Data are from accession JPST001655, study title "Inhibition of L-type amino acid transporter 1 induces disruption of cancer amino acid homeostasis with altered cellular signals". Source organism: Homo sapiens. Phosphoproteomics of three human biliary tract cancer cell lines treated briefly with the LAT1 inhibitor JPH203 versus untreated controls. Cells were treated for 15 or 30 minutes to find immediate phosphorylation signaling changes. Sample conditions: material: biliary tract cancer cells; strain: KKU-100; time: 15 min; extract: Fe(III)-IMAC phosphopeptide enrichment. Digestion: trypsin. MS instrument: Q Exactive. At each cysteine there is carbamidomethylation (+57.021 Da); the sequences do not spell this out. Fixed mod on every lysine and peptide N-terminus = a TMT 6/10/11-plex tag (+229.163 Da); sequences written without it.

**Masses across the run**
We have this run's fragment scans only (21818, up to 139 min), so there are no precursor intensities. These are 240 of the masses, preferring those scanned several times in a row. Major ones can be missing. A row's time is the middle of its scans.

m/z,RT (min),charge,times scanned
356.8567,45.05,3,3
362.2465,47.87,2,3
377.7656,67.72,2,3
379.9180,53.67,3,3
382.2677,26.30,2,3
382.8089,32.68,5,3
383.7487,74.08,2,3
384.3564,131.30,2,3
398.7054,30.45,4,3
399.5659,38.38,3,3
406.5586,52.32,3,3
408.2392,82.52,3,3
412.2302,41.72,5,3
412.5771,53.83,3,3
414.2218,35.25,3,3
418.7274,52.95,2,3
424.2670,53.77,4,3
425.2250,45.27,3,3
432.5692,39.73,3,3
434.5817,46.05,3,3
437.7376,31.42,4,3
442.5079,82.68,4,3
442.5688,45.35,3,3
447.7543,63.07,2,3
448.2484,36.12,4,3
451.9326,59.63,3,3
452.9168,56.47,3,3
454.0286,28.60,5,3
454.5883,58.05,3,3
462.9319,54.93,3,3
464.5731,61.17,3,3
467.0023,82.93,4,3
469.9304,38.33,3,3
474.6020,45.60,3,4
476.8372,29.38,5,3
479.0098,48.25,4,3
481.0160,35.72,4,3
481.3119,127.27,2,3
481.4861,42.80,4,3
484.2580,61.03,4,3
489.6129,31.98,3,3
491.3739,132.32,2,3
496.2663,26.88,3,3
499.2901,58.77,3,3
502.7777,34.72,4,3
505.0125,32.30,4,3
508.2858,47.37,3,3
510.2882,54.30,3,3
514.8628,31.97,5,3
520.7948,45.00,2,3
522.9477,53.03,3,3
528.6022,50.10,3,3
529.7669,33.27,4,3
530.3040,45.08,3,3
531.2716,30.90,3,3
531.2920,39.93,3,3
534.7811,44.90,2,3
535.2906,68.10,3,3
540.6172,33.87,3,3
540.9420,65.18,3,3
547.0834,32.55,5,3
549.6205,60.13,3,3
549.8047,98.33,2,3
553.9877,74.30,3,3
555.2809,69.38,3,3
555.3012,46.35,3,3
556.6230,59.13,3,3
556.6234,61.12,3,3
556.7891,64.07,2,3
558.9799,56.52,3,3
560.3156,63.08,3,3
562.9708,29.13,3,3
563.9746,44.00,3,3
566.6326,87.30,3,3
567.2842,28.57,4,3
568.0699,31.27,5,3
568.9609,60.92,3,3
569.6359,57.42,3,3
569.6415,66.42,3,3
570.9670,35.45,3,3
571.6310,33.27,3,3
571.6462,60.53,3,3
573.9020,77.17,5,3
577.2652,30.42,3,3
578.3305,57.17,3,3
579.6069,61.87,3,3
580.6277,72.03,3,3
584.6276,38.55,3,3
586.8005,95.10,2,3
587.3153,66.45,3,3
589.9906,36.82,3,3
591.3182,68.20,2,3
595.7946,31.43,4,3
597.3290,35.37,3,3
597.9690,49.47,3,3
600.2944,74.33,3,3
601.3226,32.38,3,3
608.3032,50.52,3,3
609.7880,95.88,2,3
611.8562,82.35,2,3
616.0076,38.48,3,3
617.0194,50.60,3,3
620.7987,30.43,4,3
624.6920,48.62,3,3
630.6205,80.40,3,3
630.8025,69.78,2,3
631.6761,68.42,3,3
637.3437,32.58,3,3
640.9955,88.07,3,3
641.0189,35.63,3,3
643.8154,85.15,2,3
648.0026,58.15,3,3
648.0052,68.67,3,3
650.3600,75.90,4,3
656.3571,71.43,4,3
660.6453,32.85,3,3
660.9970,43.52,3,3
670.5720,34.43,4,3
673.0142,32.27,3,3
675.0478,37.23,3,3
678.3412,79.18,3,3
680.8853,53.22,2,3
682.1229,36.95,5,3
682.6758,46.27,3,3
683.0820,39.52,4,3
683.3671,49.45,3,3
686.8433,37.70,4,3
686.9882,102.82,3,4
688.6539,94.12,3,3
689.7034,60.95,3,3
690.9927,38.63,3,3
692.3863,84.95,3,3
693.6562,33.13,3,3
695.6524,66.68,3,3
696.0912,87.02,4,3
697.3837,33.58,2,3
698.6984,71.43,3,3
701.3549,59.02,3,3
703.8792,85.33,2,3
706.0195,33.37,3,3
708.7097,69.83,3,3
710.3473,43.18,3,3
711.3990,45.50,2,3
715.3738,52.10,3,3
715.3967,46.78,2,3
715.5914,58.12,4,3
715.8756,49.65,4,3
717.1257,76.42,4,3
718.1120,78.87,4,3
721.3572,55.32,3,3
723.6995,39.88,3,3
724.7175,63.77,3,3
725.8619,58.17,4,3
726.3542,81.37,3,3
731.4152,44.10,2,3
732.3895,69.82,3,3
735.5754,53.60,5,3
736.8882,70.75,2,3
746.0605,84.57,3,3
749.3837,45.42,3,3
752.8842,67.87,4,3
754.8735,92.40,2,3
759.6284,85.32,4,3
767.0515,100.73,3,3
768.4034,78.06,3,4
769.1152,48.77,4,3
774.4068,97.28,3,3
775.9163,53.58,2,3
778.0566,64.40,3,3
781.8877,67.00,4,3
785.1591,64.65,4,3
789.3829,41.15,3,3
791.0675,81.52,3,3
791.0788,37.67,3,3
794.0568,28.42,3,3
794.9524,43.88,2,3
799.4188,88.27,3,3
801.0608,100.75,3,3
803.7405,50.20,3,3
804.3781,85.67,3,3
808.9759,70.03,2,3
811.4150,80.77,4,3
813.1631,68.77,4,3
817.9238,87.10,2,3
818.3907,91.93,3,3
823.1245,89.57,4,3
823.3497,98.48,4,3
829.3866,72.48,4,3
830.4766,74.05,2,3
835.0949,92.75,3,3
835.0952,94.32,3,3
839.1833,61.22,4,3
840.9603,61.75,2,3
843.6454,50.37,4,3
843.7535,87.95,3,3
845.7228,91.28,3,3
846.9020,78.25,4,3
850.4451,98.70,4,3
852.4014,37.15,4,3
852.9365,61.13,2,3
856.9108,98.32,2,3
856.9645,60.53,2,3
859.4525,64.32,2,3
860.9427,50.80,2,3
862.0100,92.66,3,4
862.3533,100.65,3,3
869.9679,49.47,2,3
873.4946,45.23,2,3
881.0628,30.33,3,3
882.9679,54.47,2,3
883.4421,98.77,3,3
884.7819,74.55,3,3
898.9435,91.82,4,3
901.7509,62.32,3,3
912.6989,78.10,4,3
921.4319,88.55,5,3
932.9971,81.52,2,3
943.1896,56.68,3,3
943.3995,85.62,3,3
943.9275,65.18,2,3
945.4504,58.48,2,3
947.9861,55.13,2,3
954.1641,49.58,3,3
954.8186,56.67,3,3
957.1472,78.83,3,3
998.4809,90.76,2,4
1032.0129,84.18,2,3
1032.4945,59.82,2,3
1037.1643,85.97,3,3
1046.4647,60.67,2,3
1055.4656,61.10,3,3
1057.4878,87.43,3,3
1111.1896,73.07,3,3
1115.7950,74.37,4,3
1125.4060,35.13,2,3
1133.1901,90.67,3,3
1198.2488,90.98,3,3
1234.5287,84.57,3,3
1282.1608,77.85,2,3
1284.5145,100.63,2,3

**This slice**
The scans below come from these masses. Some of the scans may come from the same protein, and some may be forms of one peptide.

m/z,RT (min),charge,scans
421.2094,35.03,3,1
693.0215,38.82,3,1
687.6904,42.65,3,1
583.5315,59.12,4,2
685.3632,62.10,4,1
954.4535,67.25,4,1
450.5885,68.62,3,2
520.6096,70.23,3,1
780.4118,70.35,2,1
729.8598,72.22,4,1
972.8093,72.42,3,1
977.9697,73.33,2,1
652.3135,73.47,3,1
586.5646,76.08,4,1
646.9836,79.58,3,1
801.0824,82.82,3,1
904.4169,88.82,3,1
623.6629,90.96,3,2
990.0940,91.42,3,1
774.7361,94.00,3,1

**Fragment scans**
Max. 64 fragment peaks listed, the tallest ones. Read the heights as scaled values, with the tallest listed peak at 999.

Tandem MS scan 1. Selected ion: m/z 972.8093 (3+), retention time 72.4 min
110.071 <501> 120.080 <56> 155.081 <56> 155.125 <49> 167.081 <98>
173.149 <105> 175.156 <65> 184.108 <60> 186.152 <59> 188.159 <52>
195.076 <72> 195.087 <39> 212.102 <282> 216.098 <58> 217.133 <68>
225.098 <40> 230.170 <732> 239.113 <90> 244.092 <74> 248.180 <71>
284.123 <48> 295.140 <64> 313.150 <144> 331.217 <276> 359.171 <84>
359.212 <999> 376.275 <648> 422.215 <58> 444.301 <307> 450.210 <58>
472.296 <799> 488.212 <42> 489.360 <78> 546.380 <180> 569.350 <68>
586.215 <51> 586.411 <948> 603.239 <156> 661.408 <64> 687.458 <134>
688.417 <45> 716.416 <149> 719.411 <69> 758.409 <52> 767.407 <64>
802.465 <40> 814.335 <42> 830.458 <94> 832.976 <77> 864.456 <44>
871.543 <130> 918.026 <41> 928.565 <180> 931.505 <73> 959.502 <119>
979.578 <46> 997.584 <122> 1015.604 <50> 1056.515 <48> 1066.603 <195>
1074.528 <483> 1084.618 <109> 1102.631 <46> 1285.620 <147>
Matches:
- EIPFNEDPNPNT[Phospho]HSSGPSTPLK - 0.70
- EIPFNEDPNPNTHSS[Phospho]GPSTPLK - 0.15
- EIPFNEDPNPNTHS[Phospho]SGPSTPLK - 0.10
From: C2 domain-containing protein 5 (C2CD5, Q86YS7)
Peak labels (best match):
376.275  y1
489.360  y2
586.411  y3
687.458  y4
871.543  y6
928.565  y7
1015.604  y8
1102.631  y9
359.212  b1
472.296  b2
569.350  b3
716.416  b4
830.458  b5
959.502  b6
1074.528  b7
1285.620  b9
997.584  y8-H2O
1084.618  y9-H2O
767.407  y13-H3PO4++
1056.515  b7-H2O
331.217  a1
444.301  a2
688.417  a4
802.465  a5
931.505  a6
155.081  int GP
184.108  int PN-CO
212.102  int PN
216.098  int NE-CO
225.098  int HS
244.092  int NE
359.171  int PFN
488.212  int PFNE
603.239  int PFNED
110.071  imm(H)
120.080  imm(F)
230.170  cleaved tag

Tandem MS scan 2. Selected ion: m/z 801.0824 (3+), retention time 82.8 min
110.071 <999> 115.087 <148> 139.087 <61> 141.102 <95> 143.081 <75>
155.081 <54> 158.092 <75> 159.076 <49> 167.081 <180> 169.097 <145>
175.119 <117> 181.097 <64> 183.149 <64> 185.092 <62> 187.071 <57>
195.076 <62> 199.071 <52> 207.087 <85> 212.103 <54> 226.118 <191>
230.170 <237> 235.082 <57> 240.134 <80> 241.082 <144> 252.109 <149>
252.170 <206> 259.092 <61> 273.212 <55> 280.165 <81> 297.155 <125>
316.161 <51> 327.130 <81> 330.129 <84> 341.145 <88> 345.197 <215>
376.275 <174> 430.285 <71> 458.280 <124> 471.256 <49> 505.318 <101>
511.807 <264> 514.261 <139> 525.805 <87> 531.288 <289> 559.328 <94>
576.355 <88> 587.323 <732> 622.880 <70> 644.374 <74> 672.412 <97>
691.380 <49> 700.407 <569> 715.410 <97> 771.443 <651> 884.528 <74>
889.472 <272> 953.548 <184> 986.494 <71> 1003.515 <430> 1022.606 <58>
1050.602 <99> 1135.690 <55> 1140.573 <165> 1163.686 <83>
Matches:
- DLELALS[Phospho]PIHNSSALPTTGR - 0.99
From: Serine/threonine-protein kinase greatwall (MASTL, Q96GX5)
Peak labels:
175.119  y1
531.288  y5
644.374  y6
715.410  y7
889.472  y9
1003.515  y10
1140.573  y11
345.197  b1
458.280  b2
587.323  b3
700.407  b4
771.443  b5
884.528  b6
158.092  y1-NH3
316.161  y3-NH3
514.261  y5-NH3
986.494  y10-NH3
953.548  b7-H3PO4
1050.602  b8-H3PO4
1163.686  b9-H3PO4
430.285  a2
559.328  a3
672.412  a4
159.076  int SA
252.109  int HN
110.071  imm(H)
230.170  cleaved tag

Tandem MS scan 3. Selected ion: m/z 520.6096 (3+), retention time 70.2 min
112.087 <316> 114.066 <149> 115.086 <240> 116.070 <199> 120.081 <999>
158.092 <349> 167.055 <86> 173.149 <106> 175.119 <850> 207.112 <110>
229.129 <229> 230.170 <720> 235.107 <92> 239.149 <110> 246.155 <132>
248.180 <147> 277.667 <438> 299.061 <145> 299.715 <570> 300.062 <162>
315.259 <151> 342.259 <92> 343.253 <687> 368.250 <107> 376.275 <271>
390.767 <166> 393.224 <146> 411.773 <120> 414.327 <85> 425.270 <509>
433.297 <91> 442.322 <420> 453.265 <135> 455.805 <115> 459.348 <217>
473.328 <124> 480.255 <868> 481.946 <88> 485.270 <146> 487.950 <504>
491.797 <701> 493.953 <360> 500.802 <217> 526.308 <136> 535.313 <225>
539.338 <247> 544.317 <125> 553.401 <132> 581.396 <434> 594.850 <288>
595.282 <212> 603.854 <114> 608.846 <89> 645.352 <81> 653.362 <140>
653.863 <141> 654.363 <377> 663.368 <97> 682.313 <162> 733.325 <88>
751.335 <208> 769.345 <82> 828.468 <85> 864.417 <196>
Matches:
- LVRLS[Phospho]SDSFAR - 0.98
From: Bcl-2-like protein 12 (BCL2L12, Q9HB09)
Peak labels:
175.119  y1
246.155  y2
393.224  y3
480.255  y4
595.282  y5
682.313  y6
343.253  b1
442.322  b2
299.715  b3++
158.092  y1-NH3
229.129  y2-NH3
751.335  y7-H3PO4
864.417  y8-H3PO4
581.396  b3-NH3
390.767  b5-H3PO4++
491.797  b7-H3PO4++
535.313  b8-H3PO4++
608.846  b9-H3PO4++
315.259  a1
414.327  a2
487.950  precursor-H3PO4+++
207.112  int SF-CO
235.107  int SF
112.087  imm(R-NH3)
120.081  imm(F)
230.170  cleaved tag

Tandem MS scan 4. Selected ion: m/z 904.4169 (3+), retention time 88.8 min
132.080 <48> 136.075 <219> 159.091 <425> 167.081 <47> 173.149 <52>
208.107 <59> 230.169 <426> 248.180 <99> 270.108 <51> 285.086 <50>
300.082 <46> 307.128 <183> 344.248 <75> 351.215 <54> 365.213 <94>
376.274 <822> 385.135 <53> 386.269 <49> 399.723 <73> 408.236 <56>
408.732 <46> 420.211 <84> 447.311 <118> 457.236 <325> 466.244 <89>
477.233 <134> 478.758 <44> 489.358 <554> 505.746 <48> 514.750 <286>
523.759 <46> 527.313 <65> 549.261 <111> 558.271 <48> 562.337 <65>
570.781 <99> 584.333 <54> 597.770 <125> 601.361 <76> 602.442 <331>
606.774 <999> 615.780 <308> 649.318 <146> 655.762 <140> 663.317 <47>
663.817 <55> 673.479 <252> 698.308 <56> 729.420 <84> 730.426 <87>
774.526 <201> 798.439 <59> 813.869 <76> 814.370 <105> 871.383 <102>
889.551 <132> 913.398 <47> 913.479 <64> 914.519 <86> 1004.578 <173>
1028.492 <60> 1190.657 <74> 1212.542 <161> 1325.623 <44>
Matches:
- RGTGQS[Phospho]DDS[Phospho]DIWDDTALIK - 0.99
From: Survival motor neuron protein (SMN1, Q16637)
Peak labels:
376.274  y1
489.358  y2
602.442  y3
673.479  y4
774.526  y5
889.551  y6
1004.578  y7
1190.657  y8
386.269  b1
601.361  b4
729.420  b5
365.213  b5++
527.313  b3-NH3
584.333  b4-NH3
798.439  b6-H3PO4
399.723  b6-H3PO4++
457.236  b7-H3PO4++
1028.492  b8-H3PO4
514.750  b8-H3PO4++
655.762  b10-H3PO4++
159.091  imm(W)
230.169  cleaved tag

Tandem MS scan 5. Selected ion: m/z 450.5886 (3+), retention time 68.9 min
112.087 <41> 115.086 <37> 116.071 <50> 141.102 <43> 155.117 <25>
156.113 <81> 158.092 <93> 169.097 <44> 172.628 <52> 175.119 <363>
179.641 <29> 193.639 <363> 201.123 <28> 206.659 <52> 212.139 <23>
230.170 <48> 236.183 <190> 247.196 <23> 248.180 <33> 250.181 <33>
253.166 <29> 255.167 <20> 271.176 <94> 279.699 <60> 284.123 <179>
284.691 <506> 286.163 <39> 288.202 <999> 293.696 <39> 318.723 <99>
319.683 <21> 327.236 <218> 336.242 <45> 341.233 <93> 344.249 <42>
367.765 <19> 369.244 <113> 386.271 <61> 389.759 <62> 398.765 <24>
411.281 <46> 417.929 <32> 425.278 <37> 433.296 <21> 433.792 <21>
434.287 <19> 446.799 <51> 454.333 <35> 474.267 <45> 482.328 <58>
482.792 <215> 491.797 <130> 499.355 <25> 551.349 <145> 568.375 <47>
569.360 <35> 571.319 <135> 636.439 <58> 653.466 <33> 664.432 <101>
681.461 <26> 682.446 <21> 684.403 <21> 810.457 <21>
Matches:
- RLS[Phospho]LPADIR - 0.99
From: Cyclin-dependent kinase 17 (CDK17, Q00537) (or a close relative)
Peak labels:
175.119  y1
288.202  y2
474.267  y4
571.319  y5
286.163  y5++
684.403  y6
386.271  b1
193.639  b1++
499.355  b2
250.181  b2++
158.092  y1-NH3
271.176  y2-NH3
482.328  b2-NH3
568.375  b3-H3PO4
284.691  b3-H3PO4++
681.461  b4-H3PO4
341.233  b4-H3PO4++
389.759  b5-H3PO4++
425.278  b6-H3PO4++
482.792  b7-H3PO4++
417.929  precursor-H3PO4+++
141.102  int PA-CO
169.097  int PA
284.123  int PAD
112.087  imm(R-NH3)
230.170  cleaved tag

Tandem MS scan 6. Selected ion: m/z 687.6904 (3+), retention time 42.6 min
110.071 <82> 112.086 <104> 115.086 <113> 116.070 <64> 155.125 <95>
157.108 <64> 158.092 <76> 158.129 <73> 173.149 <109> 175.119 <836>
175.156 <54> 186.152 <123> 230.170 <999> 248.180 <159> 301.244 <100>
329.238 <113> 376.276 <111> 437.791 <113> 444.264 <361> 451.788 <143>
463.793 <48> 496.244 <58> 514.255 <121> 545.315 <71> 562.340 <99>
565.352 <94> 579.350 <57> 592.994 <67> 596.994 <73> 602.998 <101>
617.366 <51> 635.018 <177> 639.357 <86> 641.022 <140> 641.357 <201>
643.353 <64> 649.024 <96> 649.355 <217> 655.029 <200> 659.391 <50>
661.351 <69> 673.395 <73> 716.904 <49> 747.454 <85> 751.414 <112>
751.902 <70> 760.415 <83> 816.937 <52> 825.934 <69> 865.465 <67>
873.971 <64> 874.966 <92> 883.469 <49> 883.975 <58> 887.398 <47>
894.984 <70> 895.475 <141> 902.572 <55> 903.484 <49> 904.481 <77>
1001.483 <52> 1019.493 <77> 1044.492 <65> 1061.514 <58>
Matches:
- VDTKPSATSSS[Phospho]MRR - 0.50
- VDTKPSATSS[Phospho]SMRR - 0.20
- VDTKPSATS[Phospho]SSMRR - 0.15
- VDTKPSAT[Phospho]SSSMRR - 0.10
From: Solute carrier family 45 member 4 (SLC45A4, Q5BKX6)
Peak labels (best match):
175.119  y1
329.238  b1
444.264  b2
545.315  b3
902.572  b4
451.788  b4++
579.350  b7++
673.395  b9++
716.904  b10++
157.108  y1-H2O
158.092  y1-NH3
1061.514  y10-H3PO4
760.415  y12-H3PO4++
751.414  b11-H3PO4++
816.937  b12-H3PO4++
894.984  b13-H3PO4++
301.244  a1
655.029  precursor-H3PO4+++
112.086  imm(R-NH3)
230.170  cleaved tag

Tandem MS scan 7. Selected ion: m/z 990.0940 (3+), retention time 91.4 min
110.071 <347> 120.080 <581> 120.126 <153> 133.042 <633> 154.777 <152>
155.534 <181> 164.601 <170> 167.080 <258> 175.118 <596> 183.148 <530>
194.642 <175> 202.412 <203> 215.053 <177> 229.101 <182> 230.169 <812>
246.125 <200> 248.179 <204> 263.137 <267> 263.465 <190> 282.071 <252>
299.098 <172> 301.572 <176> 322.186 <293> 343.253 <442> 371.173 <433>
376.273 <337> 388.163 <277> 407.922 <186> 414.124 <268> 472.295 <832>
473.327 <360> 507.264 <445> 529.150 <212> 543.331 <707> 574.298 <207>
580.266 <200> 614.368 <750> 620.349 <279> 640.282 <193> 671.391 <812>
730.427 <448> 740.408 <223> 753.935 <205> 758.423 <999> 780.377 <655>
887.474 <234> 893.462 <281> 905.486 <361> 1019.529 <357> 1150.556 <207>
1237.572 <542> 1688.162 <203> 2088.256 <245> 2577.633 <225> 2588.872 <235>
Matches:
- LEAAGSFNS[Phospho]DDDAESCPICLNAFR - 0.95
From: PHD and RING finger domain-containing protein 1 (PHRF1, Q9P1Y6)
Peak labels:
175.118  y1
322.186  y2
507.264  y4
620.349  y5
780.377  y6
893.462  y7
1237.572  y10
343.253  b1
472.295  b2
543.331  b3
614.368  b4
671.391  b5
758.423  b6
905.486  b7
1019.529  b8
740.408  b6-H2O
887.474  b7-H2O
730.427  a6
371.173  int CPI
388.163  int CLN
120.080  imm(F)
133.042  imm(C(cam))
230.169  cleaved tag

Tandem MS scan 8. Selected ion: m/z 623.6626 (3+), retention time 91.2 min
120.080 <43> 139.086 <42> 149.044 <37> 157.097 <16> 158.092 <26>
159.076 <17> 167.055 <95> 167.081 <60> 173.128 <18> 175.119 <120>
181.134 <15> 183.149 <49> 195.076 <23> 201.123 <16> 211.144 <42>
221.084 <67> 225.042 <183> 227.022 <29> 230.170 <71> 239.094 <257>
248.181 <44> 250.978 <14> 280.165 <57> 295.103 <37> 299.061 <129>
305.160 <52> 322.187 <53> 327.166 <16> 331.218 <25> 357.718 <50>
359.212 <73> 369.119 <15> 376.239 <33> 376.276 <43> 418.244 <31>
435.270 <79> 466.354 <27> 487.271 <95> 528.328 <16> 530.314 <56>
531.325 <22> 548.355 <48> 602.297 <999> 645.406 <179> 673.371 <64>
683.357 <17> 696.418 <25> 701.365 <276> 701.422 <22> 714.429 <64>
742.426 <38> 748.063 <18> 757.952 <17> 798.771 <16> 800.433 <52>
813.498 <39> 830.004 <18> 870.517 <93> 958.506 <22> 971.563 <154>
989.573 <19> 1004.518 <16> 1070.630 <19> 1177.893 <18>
Matches:
- EQDVVTGVS[Phospho]PLLFR - 0.99
From: Microtubule-associated serine/threonine-protein kinase 2 (MAST2, Q6P0Q8)
Peak labels:
175.119  y1
322.187  y2
435.270  y3
548.355  y4
645.406  y5
359.212  b1
487.271  b2
602.297  b3
701.365  b4
800.433  b5
958.506  b7
158.092  y1-NH3
305.160  y2-NH3
418.244  y3-NH3
531.325  y4-NH3
714.429  y6-H3PO4
357.718  y6-H3PO4++
813.498  y7-H3PO4
870.517  y8-H3PO4
971.563  y9-H3PO4
1070.630  y10-H3PO4
683.357  b4-H2O
331.218  a1
673.371  a4
157.097  int GV
159.076  int TG
173.128  int VT-CO
183.149  int PL-CO
201.123  int VT
211.144  int PL
120.080  imm(F)
230.170  cleaved tag

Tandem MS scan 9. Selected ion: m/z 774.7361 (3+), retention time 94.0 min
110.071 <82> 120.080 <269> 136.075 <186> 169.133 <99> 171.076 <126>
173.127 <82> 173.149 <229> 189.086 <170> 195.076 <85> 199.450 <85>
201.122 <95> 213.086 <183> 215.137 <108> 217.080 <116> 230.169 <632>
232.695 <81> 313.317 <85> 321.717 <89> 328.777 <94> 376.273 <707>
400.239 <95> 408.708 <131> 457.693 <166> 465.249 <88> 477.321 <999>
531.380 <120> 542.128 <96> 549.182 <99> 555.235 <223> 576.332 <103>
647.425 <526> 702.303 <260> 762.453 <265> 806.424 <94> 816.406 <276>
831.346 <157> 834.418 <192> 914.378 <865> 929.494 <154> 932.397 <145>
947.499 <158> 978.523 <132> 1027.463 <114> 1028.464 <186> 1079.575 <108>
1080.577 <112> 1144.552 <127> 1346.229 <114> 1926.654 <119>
Matches:
- ST[Phospho]GFETLVVTSEDGITK - 0.60
- S[Phospho]TGFETLVVTSEDGITK - 0.40
From: Enoyl-CoA delta isomerase 2 (ECI2, O75521)
Peak labels (best match):
376.273  y1
477.321  y2
647.425  y4
762.453  y5
978.523  y7
1079.575  y8
555.235  b3
702.303  b4
831.346  b5
932.397  b6
1144.552  b8
400.239  b2-H3PO4
834.418  b6-H3PO4
914.378  b6-H2O
947.499  b7-H3PO4
1027.463  b7-H2O
171.076  int TS-H2O
173.127  int VT-CO
189.086  int TS
201.122  int VT
215.137  int TL
217.080  int SE
120.080  imm(F)
230.169  cleaved tag
1080.577  y8 13C

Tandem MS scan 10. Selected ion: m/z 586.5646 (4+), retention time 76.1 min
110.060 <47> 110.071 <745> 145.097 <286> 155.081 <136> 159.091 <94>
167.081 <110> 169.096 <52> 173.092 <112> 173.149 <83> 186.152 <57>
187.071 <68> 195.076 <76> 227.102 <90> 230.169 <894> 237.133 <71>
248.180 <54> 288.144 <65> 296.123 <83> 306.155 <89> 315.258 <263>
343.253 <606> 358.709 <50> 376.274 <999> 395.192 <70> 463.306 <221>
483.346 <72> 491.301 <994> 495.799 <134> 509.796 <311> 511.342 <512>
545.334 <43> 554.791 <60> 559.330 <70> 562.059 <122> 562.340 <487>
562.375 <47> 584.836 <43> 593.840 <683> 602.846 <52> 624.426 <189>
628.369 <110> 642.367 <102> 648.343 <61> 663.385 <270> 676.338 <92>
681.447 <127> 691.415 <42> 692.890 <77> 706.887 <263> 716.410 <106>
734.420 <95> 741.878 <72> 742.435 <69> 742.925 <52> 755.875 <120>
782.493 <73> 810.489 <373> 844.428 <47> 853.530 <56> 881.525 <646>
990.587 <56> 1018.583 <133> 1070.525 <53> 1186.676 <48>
Matches:
- LPALGEAHVS[Phospho]PEVATADK - 0.99
From: PHD and RING finger domain-containing protein 1 (PHRF1, Q9P1Y6)
Peak labels:
376.274  y1
491.301  y2
562.340  y3
663.385  y4
734.420  y5
343.253  b1
511.342  b3
624.426  b4
681.447  b5
810.489  b6
881.525  b7
1018.583  b8
509.796  b8++
559.330  b9++
755.875  b12++
716.410  y5-H2O
358.709  y5-H2O++
1186.676  b10-H3PO4
593.840  b10-H3PO4++
642.367  b11-H3PO4++
706.887  b12-H3PO4++
315.258  a1
483.346  a3
782.493  a6
853.530  a7
990.587  a8
145.097  int AT-CO
155.081  int AT-H2O
169.096  int PA
173.092  int AT
187.071  int GE
227.102  int PE
237.133  int HV
110.071  imm(H)
230.169  cleaved tag

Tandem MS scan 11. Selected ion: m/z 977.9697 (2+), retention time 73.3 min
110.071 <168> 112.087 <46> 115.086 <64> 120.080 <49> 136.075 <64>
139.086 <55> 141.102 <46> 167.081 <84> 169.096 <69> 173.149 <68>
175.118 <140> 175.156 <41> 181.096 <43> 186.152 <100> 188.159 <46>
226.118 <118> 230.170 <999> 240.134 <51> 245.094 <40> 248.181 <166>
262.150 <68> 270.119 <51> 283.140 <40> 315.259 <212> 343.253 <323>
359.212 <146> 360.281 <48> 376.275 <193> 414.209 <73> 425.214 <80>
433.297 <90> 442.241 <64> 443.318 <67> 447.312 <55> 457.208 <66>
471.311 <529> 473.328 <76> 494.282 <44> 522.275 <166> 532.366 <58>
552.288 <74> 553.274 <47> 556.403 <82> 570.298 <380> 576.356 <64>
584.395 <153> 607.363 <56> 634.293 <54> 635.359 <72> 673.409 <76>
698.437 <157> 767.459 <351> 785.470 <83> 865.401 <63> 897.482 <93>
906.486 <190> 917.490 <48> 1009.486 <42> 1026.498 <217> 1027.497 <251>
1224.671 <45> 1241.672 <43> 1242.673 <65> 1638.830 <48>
Matches:
- LQINS[Phospho]PPFDQPM[Oxidation]SR - 0.80
- LQINSPPFDQPM[Oxidation]S[Phospho]R - 0.20
From: Cyclin-dependent kinase 17 (CDK17, Q00537)
Peak labels (best match):
175.118  y1
262.150  y2
634.293  y5
343.253  b1
471.311  b2
584.395  b3
698.437  b4
442.241  y4-CH4SO
570.298  y5-CH4SO
1026.498  y9-CH4SO
767.459  b5-H3PO4
315.259  a1
443.318  a2
556.403  a3
457.208  int PPFD
112.087  imm(R-NH3)
120.080  imm(F)
230.170  cleaved tag
1027.497  y9-CH4SO 13C

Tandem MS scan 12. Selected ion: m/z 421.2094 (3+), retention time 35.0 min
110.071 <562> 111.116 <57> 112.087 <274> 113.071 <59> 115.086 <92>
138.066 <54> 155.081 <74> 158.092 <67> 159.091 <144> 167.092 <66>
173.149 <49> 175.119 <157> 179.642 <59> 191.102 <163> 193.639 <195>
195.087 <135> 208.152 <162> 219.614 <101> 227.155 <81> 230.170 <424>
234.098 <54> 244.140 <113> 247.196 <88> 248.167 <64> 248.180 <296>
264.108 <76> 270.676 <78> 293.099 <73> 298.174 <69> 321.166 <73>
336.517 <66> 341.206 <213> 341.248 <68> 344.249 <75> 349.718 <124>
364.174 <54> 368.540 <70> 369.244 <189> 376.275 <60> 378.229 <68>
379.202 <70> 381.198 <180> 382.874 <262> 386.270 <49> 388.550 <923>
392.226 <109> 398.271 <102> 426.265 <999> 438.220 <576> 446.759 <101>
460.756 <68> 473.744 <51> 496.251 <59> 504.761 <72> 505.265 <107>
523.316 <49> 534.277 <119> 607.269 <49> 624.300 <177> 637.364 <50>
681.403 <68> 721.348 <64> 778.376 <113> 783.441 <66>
Matches:
- RGPWGHS[Phospho]R - 0.99
From: PHD and RING finger domain-containing protein 1 (PHRF1, Q9P1Y6)
Peak labels:
175.119  y1
386.270  b1
193.639  b1++
270.676  b3++
783.441  b5
392.226  b5++
460.756  b6++
158.092  y1-NH3
244.140  y2-H3PO4
381.198  y3-H3PO4
191.102  y3-H3PO4++
438.220  y4-H3PO4
219.614  y4-H3PO4++
624.300  y5-H3PO4
721.348  y6-H3PO4
778.376  y7-H3PO4
426.265  b2-NH3
523.316  b3-NH3
388.550  precursor-H3PO4+++
155.081  int GP
167.092  int GH-CO
195.087  int GH
110.071  imm(H)
112.087  imm(R-NH3)
159.091  imm(W)
230.170  cleaved tag

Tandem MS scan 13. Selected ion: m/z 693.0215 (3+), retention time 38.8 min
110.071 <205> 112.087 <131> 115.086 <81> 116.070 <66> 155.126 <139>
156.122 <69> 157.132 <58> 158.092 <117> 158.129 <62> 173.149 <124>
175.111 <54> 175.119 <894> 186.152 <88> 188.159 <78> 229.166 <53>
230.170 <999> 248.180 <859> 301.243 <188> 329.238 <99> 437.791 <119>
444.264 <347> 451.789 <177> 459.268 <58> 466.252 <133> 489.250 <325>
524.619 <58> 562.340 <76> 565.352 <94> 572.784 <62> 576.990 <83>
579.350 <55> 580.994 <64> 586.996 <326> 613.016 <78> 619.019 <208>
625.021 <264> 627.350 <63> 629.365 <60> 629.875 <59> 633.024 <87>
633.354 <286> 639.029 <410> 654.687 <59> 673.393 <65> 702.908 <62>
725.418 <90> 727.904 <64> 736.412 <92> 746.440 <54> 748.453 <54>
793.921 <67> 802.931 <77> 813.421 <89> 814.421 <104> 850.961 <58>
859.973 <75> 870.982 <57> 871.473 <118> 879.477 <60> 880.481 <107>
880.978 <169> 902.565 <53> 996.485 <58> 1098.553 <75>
Matches:
- VDTKPSATSSS[Phospho]M[Oxidation]RR - 0.40
- VDTKPSATSS[Phospho]SM[Oxidation]RR - 0.35
- VDTKPSATS[Phospho]SSM[Oxidation]RR - 0.20
From: Solute carrier family 45 member 4 (SLC45A4, Q5BKX6)
Peak labels (best match):
175.119  y1
329.238  b1
444.264  b2
902.565  b4
451.789  b4++
579.350  b7++
629.875  b8++
673.393  b9++
158.092  y1-NH3
301.243  a1
112.087  imm(R-NH3)
230.170  cleaved tag

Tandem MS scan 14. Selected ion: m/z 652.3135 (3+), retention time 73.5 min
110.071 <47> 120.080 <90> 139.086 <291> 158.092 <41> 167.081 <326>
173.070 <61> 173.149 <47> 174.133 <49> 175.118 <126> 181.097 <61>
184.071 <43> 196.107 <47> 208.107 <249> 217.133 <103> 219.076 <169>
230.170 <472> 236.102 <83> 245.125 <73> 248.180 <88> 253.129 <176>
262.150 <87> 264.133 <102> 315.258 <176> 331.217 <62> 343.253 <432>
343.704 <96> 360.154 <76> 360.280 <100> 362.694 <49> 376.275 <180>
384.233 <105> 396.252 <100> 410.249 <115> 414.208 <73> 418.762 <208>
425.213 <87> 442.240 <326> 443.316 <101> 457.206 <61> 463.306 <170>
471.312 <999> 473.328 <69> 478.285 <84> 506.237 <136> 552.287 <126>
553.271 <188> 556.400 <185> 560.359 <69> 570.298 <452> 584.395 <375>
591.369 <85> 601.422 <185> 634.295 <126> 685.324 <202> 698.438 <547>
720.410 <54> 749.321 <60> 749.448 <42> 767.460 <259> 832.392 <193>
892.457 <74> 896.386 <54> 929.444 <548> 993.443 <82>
Matches:
- LQINS[Phospho]PPFDQPM[Oxidation]SR - 0.99
From: Cyclin-dependent kinase 17 (CDK17, Q00537)
Peak labels:
175.118  y1
262.150  y2
506.237  y4
634.295  y5
749.321  y6
896.386  y7
993.443  y8
343.253  b1
471.312  b2
584.395  b3
698.438  b4
158.092  y1-NH3
245.125  y2-NH3
442.240  y4-CH4SO
570.298  y5-CH4SO
685.324  y6-CH4SO
832.392  y7-CH4SO
929.444  y8-CH4SO
767.460  b5-H3PO4
315.258  a1
443.316  a2
556.400  a3
360.154  int PFD
457.206  int PPFD
120.080  imm(F)
230.170  cleaved tag

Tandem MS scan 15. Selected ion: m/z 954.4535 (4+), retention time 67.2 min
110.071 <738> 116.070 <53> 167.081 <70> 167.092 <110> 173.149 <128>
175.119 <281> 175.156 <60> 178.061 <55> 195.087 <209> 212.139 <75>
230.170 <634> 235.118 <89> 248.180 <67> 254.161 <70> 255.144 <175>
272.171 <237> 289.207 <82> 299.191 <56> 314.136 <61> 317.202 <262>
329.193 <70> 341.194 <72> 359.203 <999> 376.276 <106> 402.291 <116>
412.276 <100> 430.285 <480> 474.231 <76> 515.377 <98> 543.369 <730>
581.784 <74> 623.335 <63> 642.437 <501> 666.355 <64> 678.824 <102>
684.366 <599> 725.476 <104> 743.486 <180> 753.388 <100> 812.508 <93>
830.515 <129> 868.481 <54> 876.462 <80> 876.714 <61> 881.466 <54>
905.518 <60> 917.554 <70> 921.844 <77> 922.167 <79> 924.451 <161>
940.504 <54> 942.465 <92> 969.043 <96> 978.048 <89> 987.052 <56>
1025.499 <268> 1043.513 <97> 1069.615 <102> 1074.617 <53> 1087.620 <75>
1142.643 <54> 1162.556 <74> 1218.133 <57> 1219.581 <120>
Matches:
- SLIVTSSTS[Phospho]PT[Phospho]LPRPHSPLHGHTGNS[Phospho]PLDSPR - 0.70
- SLIVTSST[Phospho]SPT[Phospho]LPRPHSPLHGHTGNS[Phospho]PLDSPR - 0.15
- SLIVTSST[Phospho]S[Phospho]PTLPRPHSPLHGHTGNS[Phospho]PLDSPR - 0.10
From: Microtubule-associated serine/threonine-protein kinase 2 (MAST2, Q6P0Q8)
Peak labels (best match):
175.119  y1
272.171  y2
359.203  y3
474.231  y4
684.366  y6
317.202  b1
430.285  b2
543.369  b3
642.437  b4
743.486  b5
830.515  b6
917.554  b7
254.161  y2-H2O
255.144  y2-NH3
341.194  y3-H2O
666.355  y6-H2O
753.388  y7-H3PO4
924.451  y9-H3PO4
1025.499  y10-H3PO4
1162.556  y11-H3PO4
581.784  y11-H3PO4++
1219.581  y12-H3PO4
678.824  y13-H3PO4++
412.276  b2-H2O
725.476  b5-H2O
812.508  b6-H2O
1087.620  b9-H3PO4
289.207  a1
402.291  a2
515.377  a3
167.092  int HG-CO
195.087  int HG
235.118  int PH
110.071  imm(H)
230.170  cleaved tag

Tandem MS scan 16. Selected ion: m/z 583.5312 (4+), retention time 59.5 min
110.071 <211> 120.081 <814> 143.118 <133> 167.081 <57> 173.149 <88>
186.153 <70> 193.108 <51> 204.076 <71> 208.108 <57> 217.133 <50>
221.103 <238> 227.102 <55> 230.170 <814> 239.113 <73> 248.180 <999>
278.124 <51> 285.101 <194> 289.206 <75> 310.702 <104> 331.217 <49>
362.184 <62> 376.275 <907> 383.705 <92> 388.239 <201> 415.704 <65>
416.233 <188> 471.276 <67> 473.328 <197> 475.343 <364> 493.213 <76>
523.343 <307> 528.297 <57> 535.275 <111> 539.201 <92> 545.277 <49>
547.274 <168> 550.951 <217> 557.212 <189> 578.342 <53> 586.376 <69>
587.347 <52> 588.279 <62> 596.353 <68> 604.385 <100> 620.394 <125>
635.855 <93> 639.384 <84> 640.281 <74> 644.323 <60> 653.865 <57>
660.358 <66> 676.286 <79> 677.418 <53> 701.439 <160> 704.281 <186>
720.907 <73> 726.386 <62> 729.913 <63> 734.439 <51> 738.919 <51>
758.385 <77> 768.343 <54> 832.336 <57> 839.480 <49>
Matches:
- TGM[Oxidation]GS[Phospho]GS[Phospho]AGKEGGPFK - 0.99
From: C2 domain-containing protein 5 (C2CD5, Q86YS7)
Peak labels:
376.275  y1
523.343  y2
620.394  y3
310.702  y3++
677.418  y4
734.439  y5
639.384  y8++
331.217  b1
388.239  b2
535.275  b3
471.276  b3-CH4SO
528.297  b4-CH4SO
120.081  imm(F)
230.170  cleaved tag

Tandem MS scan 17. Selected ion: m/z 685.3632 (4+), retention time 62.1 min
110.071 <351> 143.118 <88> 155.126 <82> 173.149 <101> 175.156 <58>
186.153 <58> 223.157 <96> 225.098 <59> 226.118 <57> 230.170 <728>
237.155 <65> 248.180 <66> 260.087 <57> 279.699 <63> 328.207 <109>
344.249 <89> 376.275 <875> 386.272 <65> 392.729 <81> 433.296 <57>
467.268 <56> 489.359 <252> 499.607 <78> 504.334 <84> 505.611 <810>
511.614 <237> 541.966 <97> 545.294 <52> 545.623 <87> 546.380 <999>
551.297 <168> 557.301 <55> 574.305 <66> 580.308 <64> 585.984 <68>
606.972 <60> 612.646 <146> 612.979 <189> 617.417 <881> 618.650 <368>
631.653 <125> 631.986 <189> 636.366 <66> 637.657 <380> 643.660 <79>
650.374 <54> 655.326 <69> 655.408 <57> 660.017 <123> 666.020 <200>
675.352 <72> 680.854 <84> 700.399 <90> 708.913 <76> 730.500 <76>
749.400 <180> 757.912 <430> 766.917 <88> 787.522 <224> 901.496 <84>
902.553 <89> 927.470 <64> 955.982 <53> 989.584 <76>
Matches:
- RSLS[Phospho]EEKEDHSDGLAGLK - 0.80
- RS[Phospho]LSEEKEDHSDGLAGLK - 0.15
From: Microtubule-associated serine/threonine-protein kinase 2 (MAST2, Q6P0Q8)
Peak labels (best match):
376.275  y1
489.359  y2
546.380  y3
617.417  y4
730.500  y5
787.522  y6
902.553  y7
989.584  y8
386.272  b1
237.155  b2++
655.408  b4-H3PO4
328.207  b4-H3PO4++
392.729  b5-H3PO4++
700.399  b8-H3PO4++
757.912  b9-H3PO4++
927.470  b12-H3PO4++
955.982  b13-H3PO4++
680.854  precursor-H2O++++
225.098  int HS
260.087  int SDG
110.071  imm(H)
230.170  cleaved tag

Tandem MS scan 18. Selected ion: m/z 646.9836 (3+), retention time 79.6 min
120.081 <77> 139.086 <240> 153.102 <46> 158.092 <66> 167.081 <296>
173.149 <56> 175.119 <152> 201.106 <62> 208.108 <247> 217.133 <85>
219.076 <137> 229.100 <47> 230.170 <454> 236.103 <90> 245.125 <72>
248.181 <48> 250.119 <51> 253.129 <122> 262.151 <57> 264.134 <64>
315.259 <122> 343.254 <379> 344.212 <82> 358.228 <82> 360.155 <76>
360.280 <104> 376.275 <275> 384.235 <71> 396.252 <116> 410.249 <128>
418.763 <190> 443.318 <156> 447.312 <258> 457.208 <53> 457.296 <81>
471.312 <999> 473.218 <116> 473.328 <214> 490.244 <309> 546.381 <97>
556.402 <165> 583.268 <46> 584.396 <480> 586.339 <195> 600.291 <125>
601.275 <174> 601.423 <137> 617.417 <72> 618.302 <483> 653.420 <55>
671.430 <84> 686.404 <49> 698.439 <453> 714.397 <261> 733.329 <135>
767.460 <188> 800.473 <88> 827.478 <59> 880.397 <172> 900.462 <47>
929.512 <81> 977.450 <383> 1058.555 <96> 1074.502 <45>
Relative to scan 14, this peptide measures about 15.99 Da lighter. Recurring here: scan 14's b1, b2, b3, b4, y1 and y2. Shifted by that mass: that scan's y4 to 490.244, y5 to 618.302, y6 to 733.329, y7 to 880.397, y8 to 977.450.
Matches:
- LQINS[Phospho]PPFDQPMSR - 0.99
From: Cyclin-dependent kinase 17 (CDK17, Q00537)
Peak labels:
175.119  y1
262.151  y2
490.244  y4
618.302  y5
733.329  y6
880.397  y7
977.450  y8
1074.502  y9
343.254  b1
471.312  b2
584.396  b3
698.439  b4
158.092  y1-NH3
245.125  y2-NH3
473.218  y4-NH3
600.291  y5-H2O
601.275  y5-NH3
767.460  b5-H3PO4
315.259  a1
443.318  a2
556.402  a3
201.106  int PM-CO
229.100  int PM
360.155  int PFD
457.208  int PPFD
120.081  imm(F)
230.170  cleaved tag

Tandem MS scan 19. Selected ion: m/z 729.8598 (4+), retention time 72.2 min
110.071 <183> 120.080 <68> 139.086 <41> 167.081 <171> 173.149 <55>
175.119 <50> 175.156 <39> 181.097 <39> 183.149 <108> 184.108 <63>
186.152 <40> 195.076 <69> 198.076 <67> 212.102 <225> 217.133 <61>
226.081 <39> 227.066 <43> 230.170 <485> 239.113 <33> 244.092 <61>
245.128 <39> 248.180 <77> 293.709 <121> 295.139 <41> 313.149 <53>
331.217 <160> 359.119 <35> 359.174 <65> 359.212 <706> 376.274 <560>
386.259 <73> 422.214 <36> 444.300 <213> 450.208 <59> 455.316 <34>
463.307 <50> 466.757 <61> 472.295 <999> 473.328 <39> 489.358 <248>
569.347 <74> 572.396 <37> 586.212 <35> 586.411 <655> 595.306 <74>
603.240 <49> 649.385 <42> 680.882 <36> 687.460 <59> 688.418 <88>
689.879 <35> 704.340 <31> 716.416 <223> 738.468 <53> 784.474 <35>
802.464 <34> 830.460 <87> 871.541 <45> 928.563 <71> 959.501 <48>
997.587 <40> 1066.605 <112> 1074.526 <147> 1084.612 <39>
Matches:
- EIPFNEDPNPNTHSS[Phospho]GPSTPLK - 0.70
- EIPFNEDPNPNTHS[Phospho]SGPSTPLK - 0.20
- EIPFNEDPNPNT[Phospho]HSSGPSTPLK - 0.10
From: C2 domain-containing protein 5 (C2CD5, Q86YS7)
Peak labels (best match):
376.274  y1
489.358  y2
586.411  y3
293.709  y3++
687.460  y4
871.541  y6
928.563  y7
359.212  b1
472.295  b2
569.347  b3
716.416  b4
830.460  b5
959.501  b6
1074.526  b7
997.587  y8-H3PO4
1084.612  y9-H3PO4
331.217  a1
444.300  a2
688.418  a4
802.464  a5
184.108  int PN-CO
212.102  int PN
217.133  int PF-CO
226.081  int NE-H2O
239.113  int TH
244.092  int NE
245.128  int PF
295.139  int PNT-H2O
313.149  int PNT
359.119  int NED
450.208  int PNTH
603.240  int PFNED
110.071  imm(H)
120.080  imm(F)
230.170  cleaved tag

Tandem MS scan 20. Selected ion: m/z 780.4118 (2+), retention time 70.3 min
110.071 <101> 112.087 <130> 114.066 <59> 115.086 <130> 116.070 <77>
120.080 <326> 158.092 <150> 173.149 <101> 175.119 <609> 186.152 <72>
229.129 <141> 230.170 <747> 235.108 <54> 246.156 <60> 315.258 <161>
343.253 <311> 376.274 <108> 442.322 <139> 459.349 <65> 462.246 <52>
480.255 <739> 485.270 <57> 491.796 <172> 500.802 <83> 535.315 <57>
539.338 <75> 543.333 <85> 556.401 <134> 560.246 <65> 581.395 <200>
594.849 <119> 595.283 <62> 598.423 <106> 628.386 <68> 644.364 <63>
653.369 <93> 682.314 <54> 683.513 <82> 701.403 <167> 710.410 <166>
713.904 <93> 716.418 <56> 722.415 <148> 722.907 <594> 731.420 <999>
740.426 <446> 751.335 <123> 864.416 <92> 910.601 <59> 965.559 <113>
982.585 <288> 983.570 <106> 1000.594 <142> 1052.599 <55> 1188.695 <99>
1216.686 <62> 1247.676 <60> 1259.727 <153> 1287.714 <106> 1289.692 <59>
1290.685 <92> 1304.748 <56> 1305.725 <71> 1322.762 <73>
The same neutral mass as scan 3, at another charge and at about the same time. The peaks in common include scan 3's b1, b2, y1, y2, y4, y5 and y6.
Matches:
- LVRLS[Phospho]SDSFAR - 0.85
- LVRLSS[Phospho]DSFAR - 0.10
From: Bcl-2-like protein 12 (BCL2L12, Q9HB09)
Peak labels (best match):
175.119  y1
246.156  y2
480.255  y4
595.283  y5
682.314  y6
343.253  b1
442.322  b2
598.423  b3
158.092  y1-NH3
229.129  y2-NH3
462.246  y4-H2O
751.335  y7-H3PO4
864.416  y8-H3PO4
581.395  b3-NH3
982.585  b7-H3PO4
491.796  b7-H3PO4++
535.315  b8-H3PO4++
1216.686  b9-H3PO4
1287.714  b10-H3PO4
644.364  b10-H3PO4++
315.258  a1
731.420  precursor-H3PO4++
235.108  int SF
112.087  imm(R-NH3)
120.080  imm(F)
230.170  cleaved tag

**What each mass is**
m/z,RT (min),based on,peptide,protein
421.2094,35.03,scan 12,RGPWGHS[Phospho]R,PHRF1
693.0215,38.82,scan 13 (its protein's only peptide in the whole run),VDTKPSATSSS[Phospho]M[Oxidation]RR (site uncertain),SLC45A4 (rests on one peptide)
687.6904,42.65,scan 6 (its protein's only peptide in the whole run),VDTKPSATSSS[Phospho]MRR (site uncertain),SLC45A4 (rests on one peptide)
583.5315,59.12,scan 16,TGM[Oxidation]GS[Phospho]GS[Phospho]AGKEGGPFK,C2CD5
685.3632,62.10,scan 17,RSLS[Phospho]EEKEDHSDGLAGLK (site uncertain),MAST2
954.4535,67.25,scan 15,SLIVTSSTS[Phospho]PT[Phospho]LPRPHSPLHGHTGNS[Phospho]PLDSPR (site uncertain),MAST2
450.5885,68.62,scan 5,RLS[Phospho]LPADIR,CDK17 (or a close relative)
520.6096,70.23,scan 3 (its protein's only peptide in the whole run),LVRLS[Phospho]SDSFAR,BCL2L12 (rests on one peptide)
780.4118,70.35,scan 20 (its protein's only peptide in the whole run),LVRLS[Phospho]SDSFAR (site uncertain),BCL2L12 (rests on one peptide)
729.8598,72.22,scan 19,EIPFNEDPNPNTHSS[Phospho]GPSTPLK (site uncertain),C2CD5
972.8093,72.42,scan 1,EIPFNEDPNPNT[Phospho]HSSGPSTPLK (site uncertain),C2CD5
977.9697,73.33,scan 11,LQINS[Phospho]PPFDQPM[Oxidation]SR (site uncertain),CDK17
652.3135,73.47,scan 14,LQINS[Phospho]PPFDQPM[Oxidation]SR,CDK17
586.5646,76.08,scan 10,LPALGEAHVS[Phospho]PEVATADK,PHRF1
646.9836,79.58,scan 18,LQINS[Phospho]PPFDQPMSR,CDK17
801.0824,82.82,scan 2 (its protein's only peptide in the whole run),DLELALS[Phospho]PIHNSSALPTTGR,MASTL (rests on one peptide)
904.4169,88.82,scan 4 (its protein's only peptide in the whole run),RGTGQS[Phospho]DDS[Phospho]DIWDDTALIK,SMN1 (rests on one peptide)
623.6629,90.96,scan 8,EQDVVTGVS[Phospho]PLLFR,MAST2
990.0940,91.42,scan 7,LEAAGSFNS[Phospho]DDDAESCPICLNAFR,PHRF1
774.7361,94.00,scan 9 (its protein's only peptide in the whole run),ST[Phospho]GFETLVVTSEDGITK (site uncertain),ECI2 (rests on one peptide)

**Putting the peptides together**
- Scans 1, 16 and 19: 2 peptides of C2 domain-containing protein 5 (C2CD5, Q86YS7). These scans cover residues 267-288 and 317-332 of its 1000 residues.
- Scans 5, 11, 14 and 18: 2 peptides of Cyclin-dependent kinase 17 (CDK17, Q00537). These scans cover residues 144-152 and 161-174 of its 523 residues. 1 of the peptides could also come from a close relative.
- Scans 7, 10 and 12: 3 peptides of PHD and RING finger domain-containing protein 1 (PHRF1, Q9P1Y6). These scans cover residues 93-116, 1079-1086 and 1220-1237 of its 1649 residues.
- Scans 8, 15 and 17: 3 peptides of Microtubule-associated serine/threonine-protein kinase 2 (MAST2, Q6P0Q8). These scans cover residues 58-71, 175-206 and 873-890 of its 1798 residues.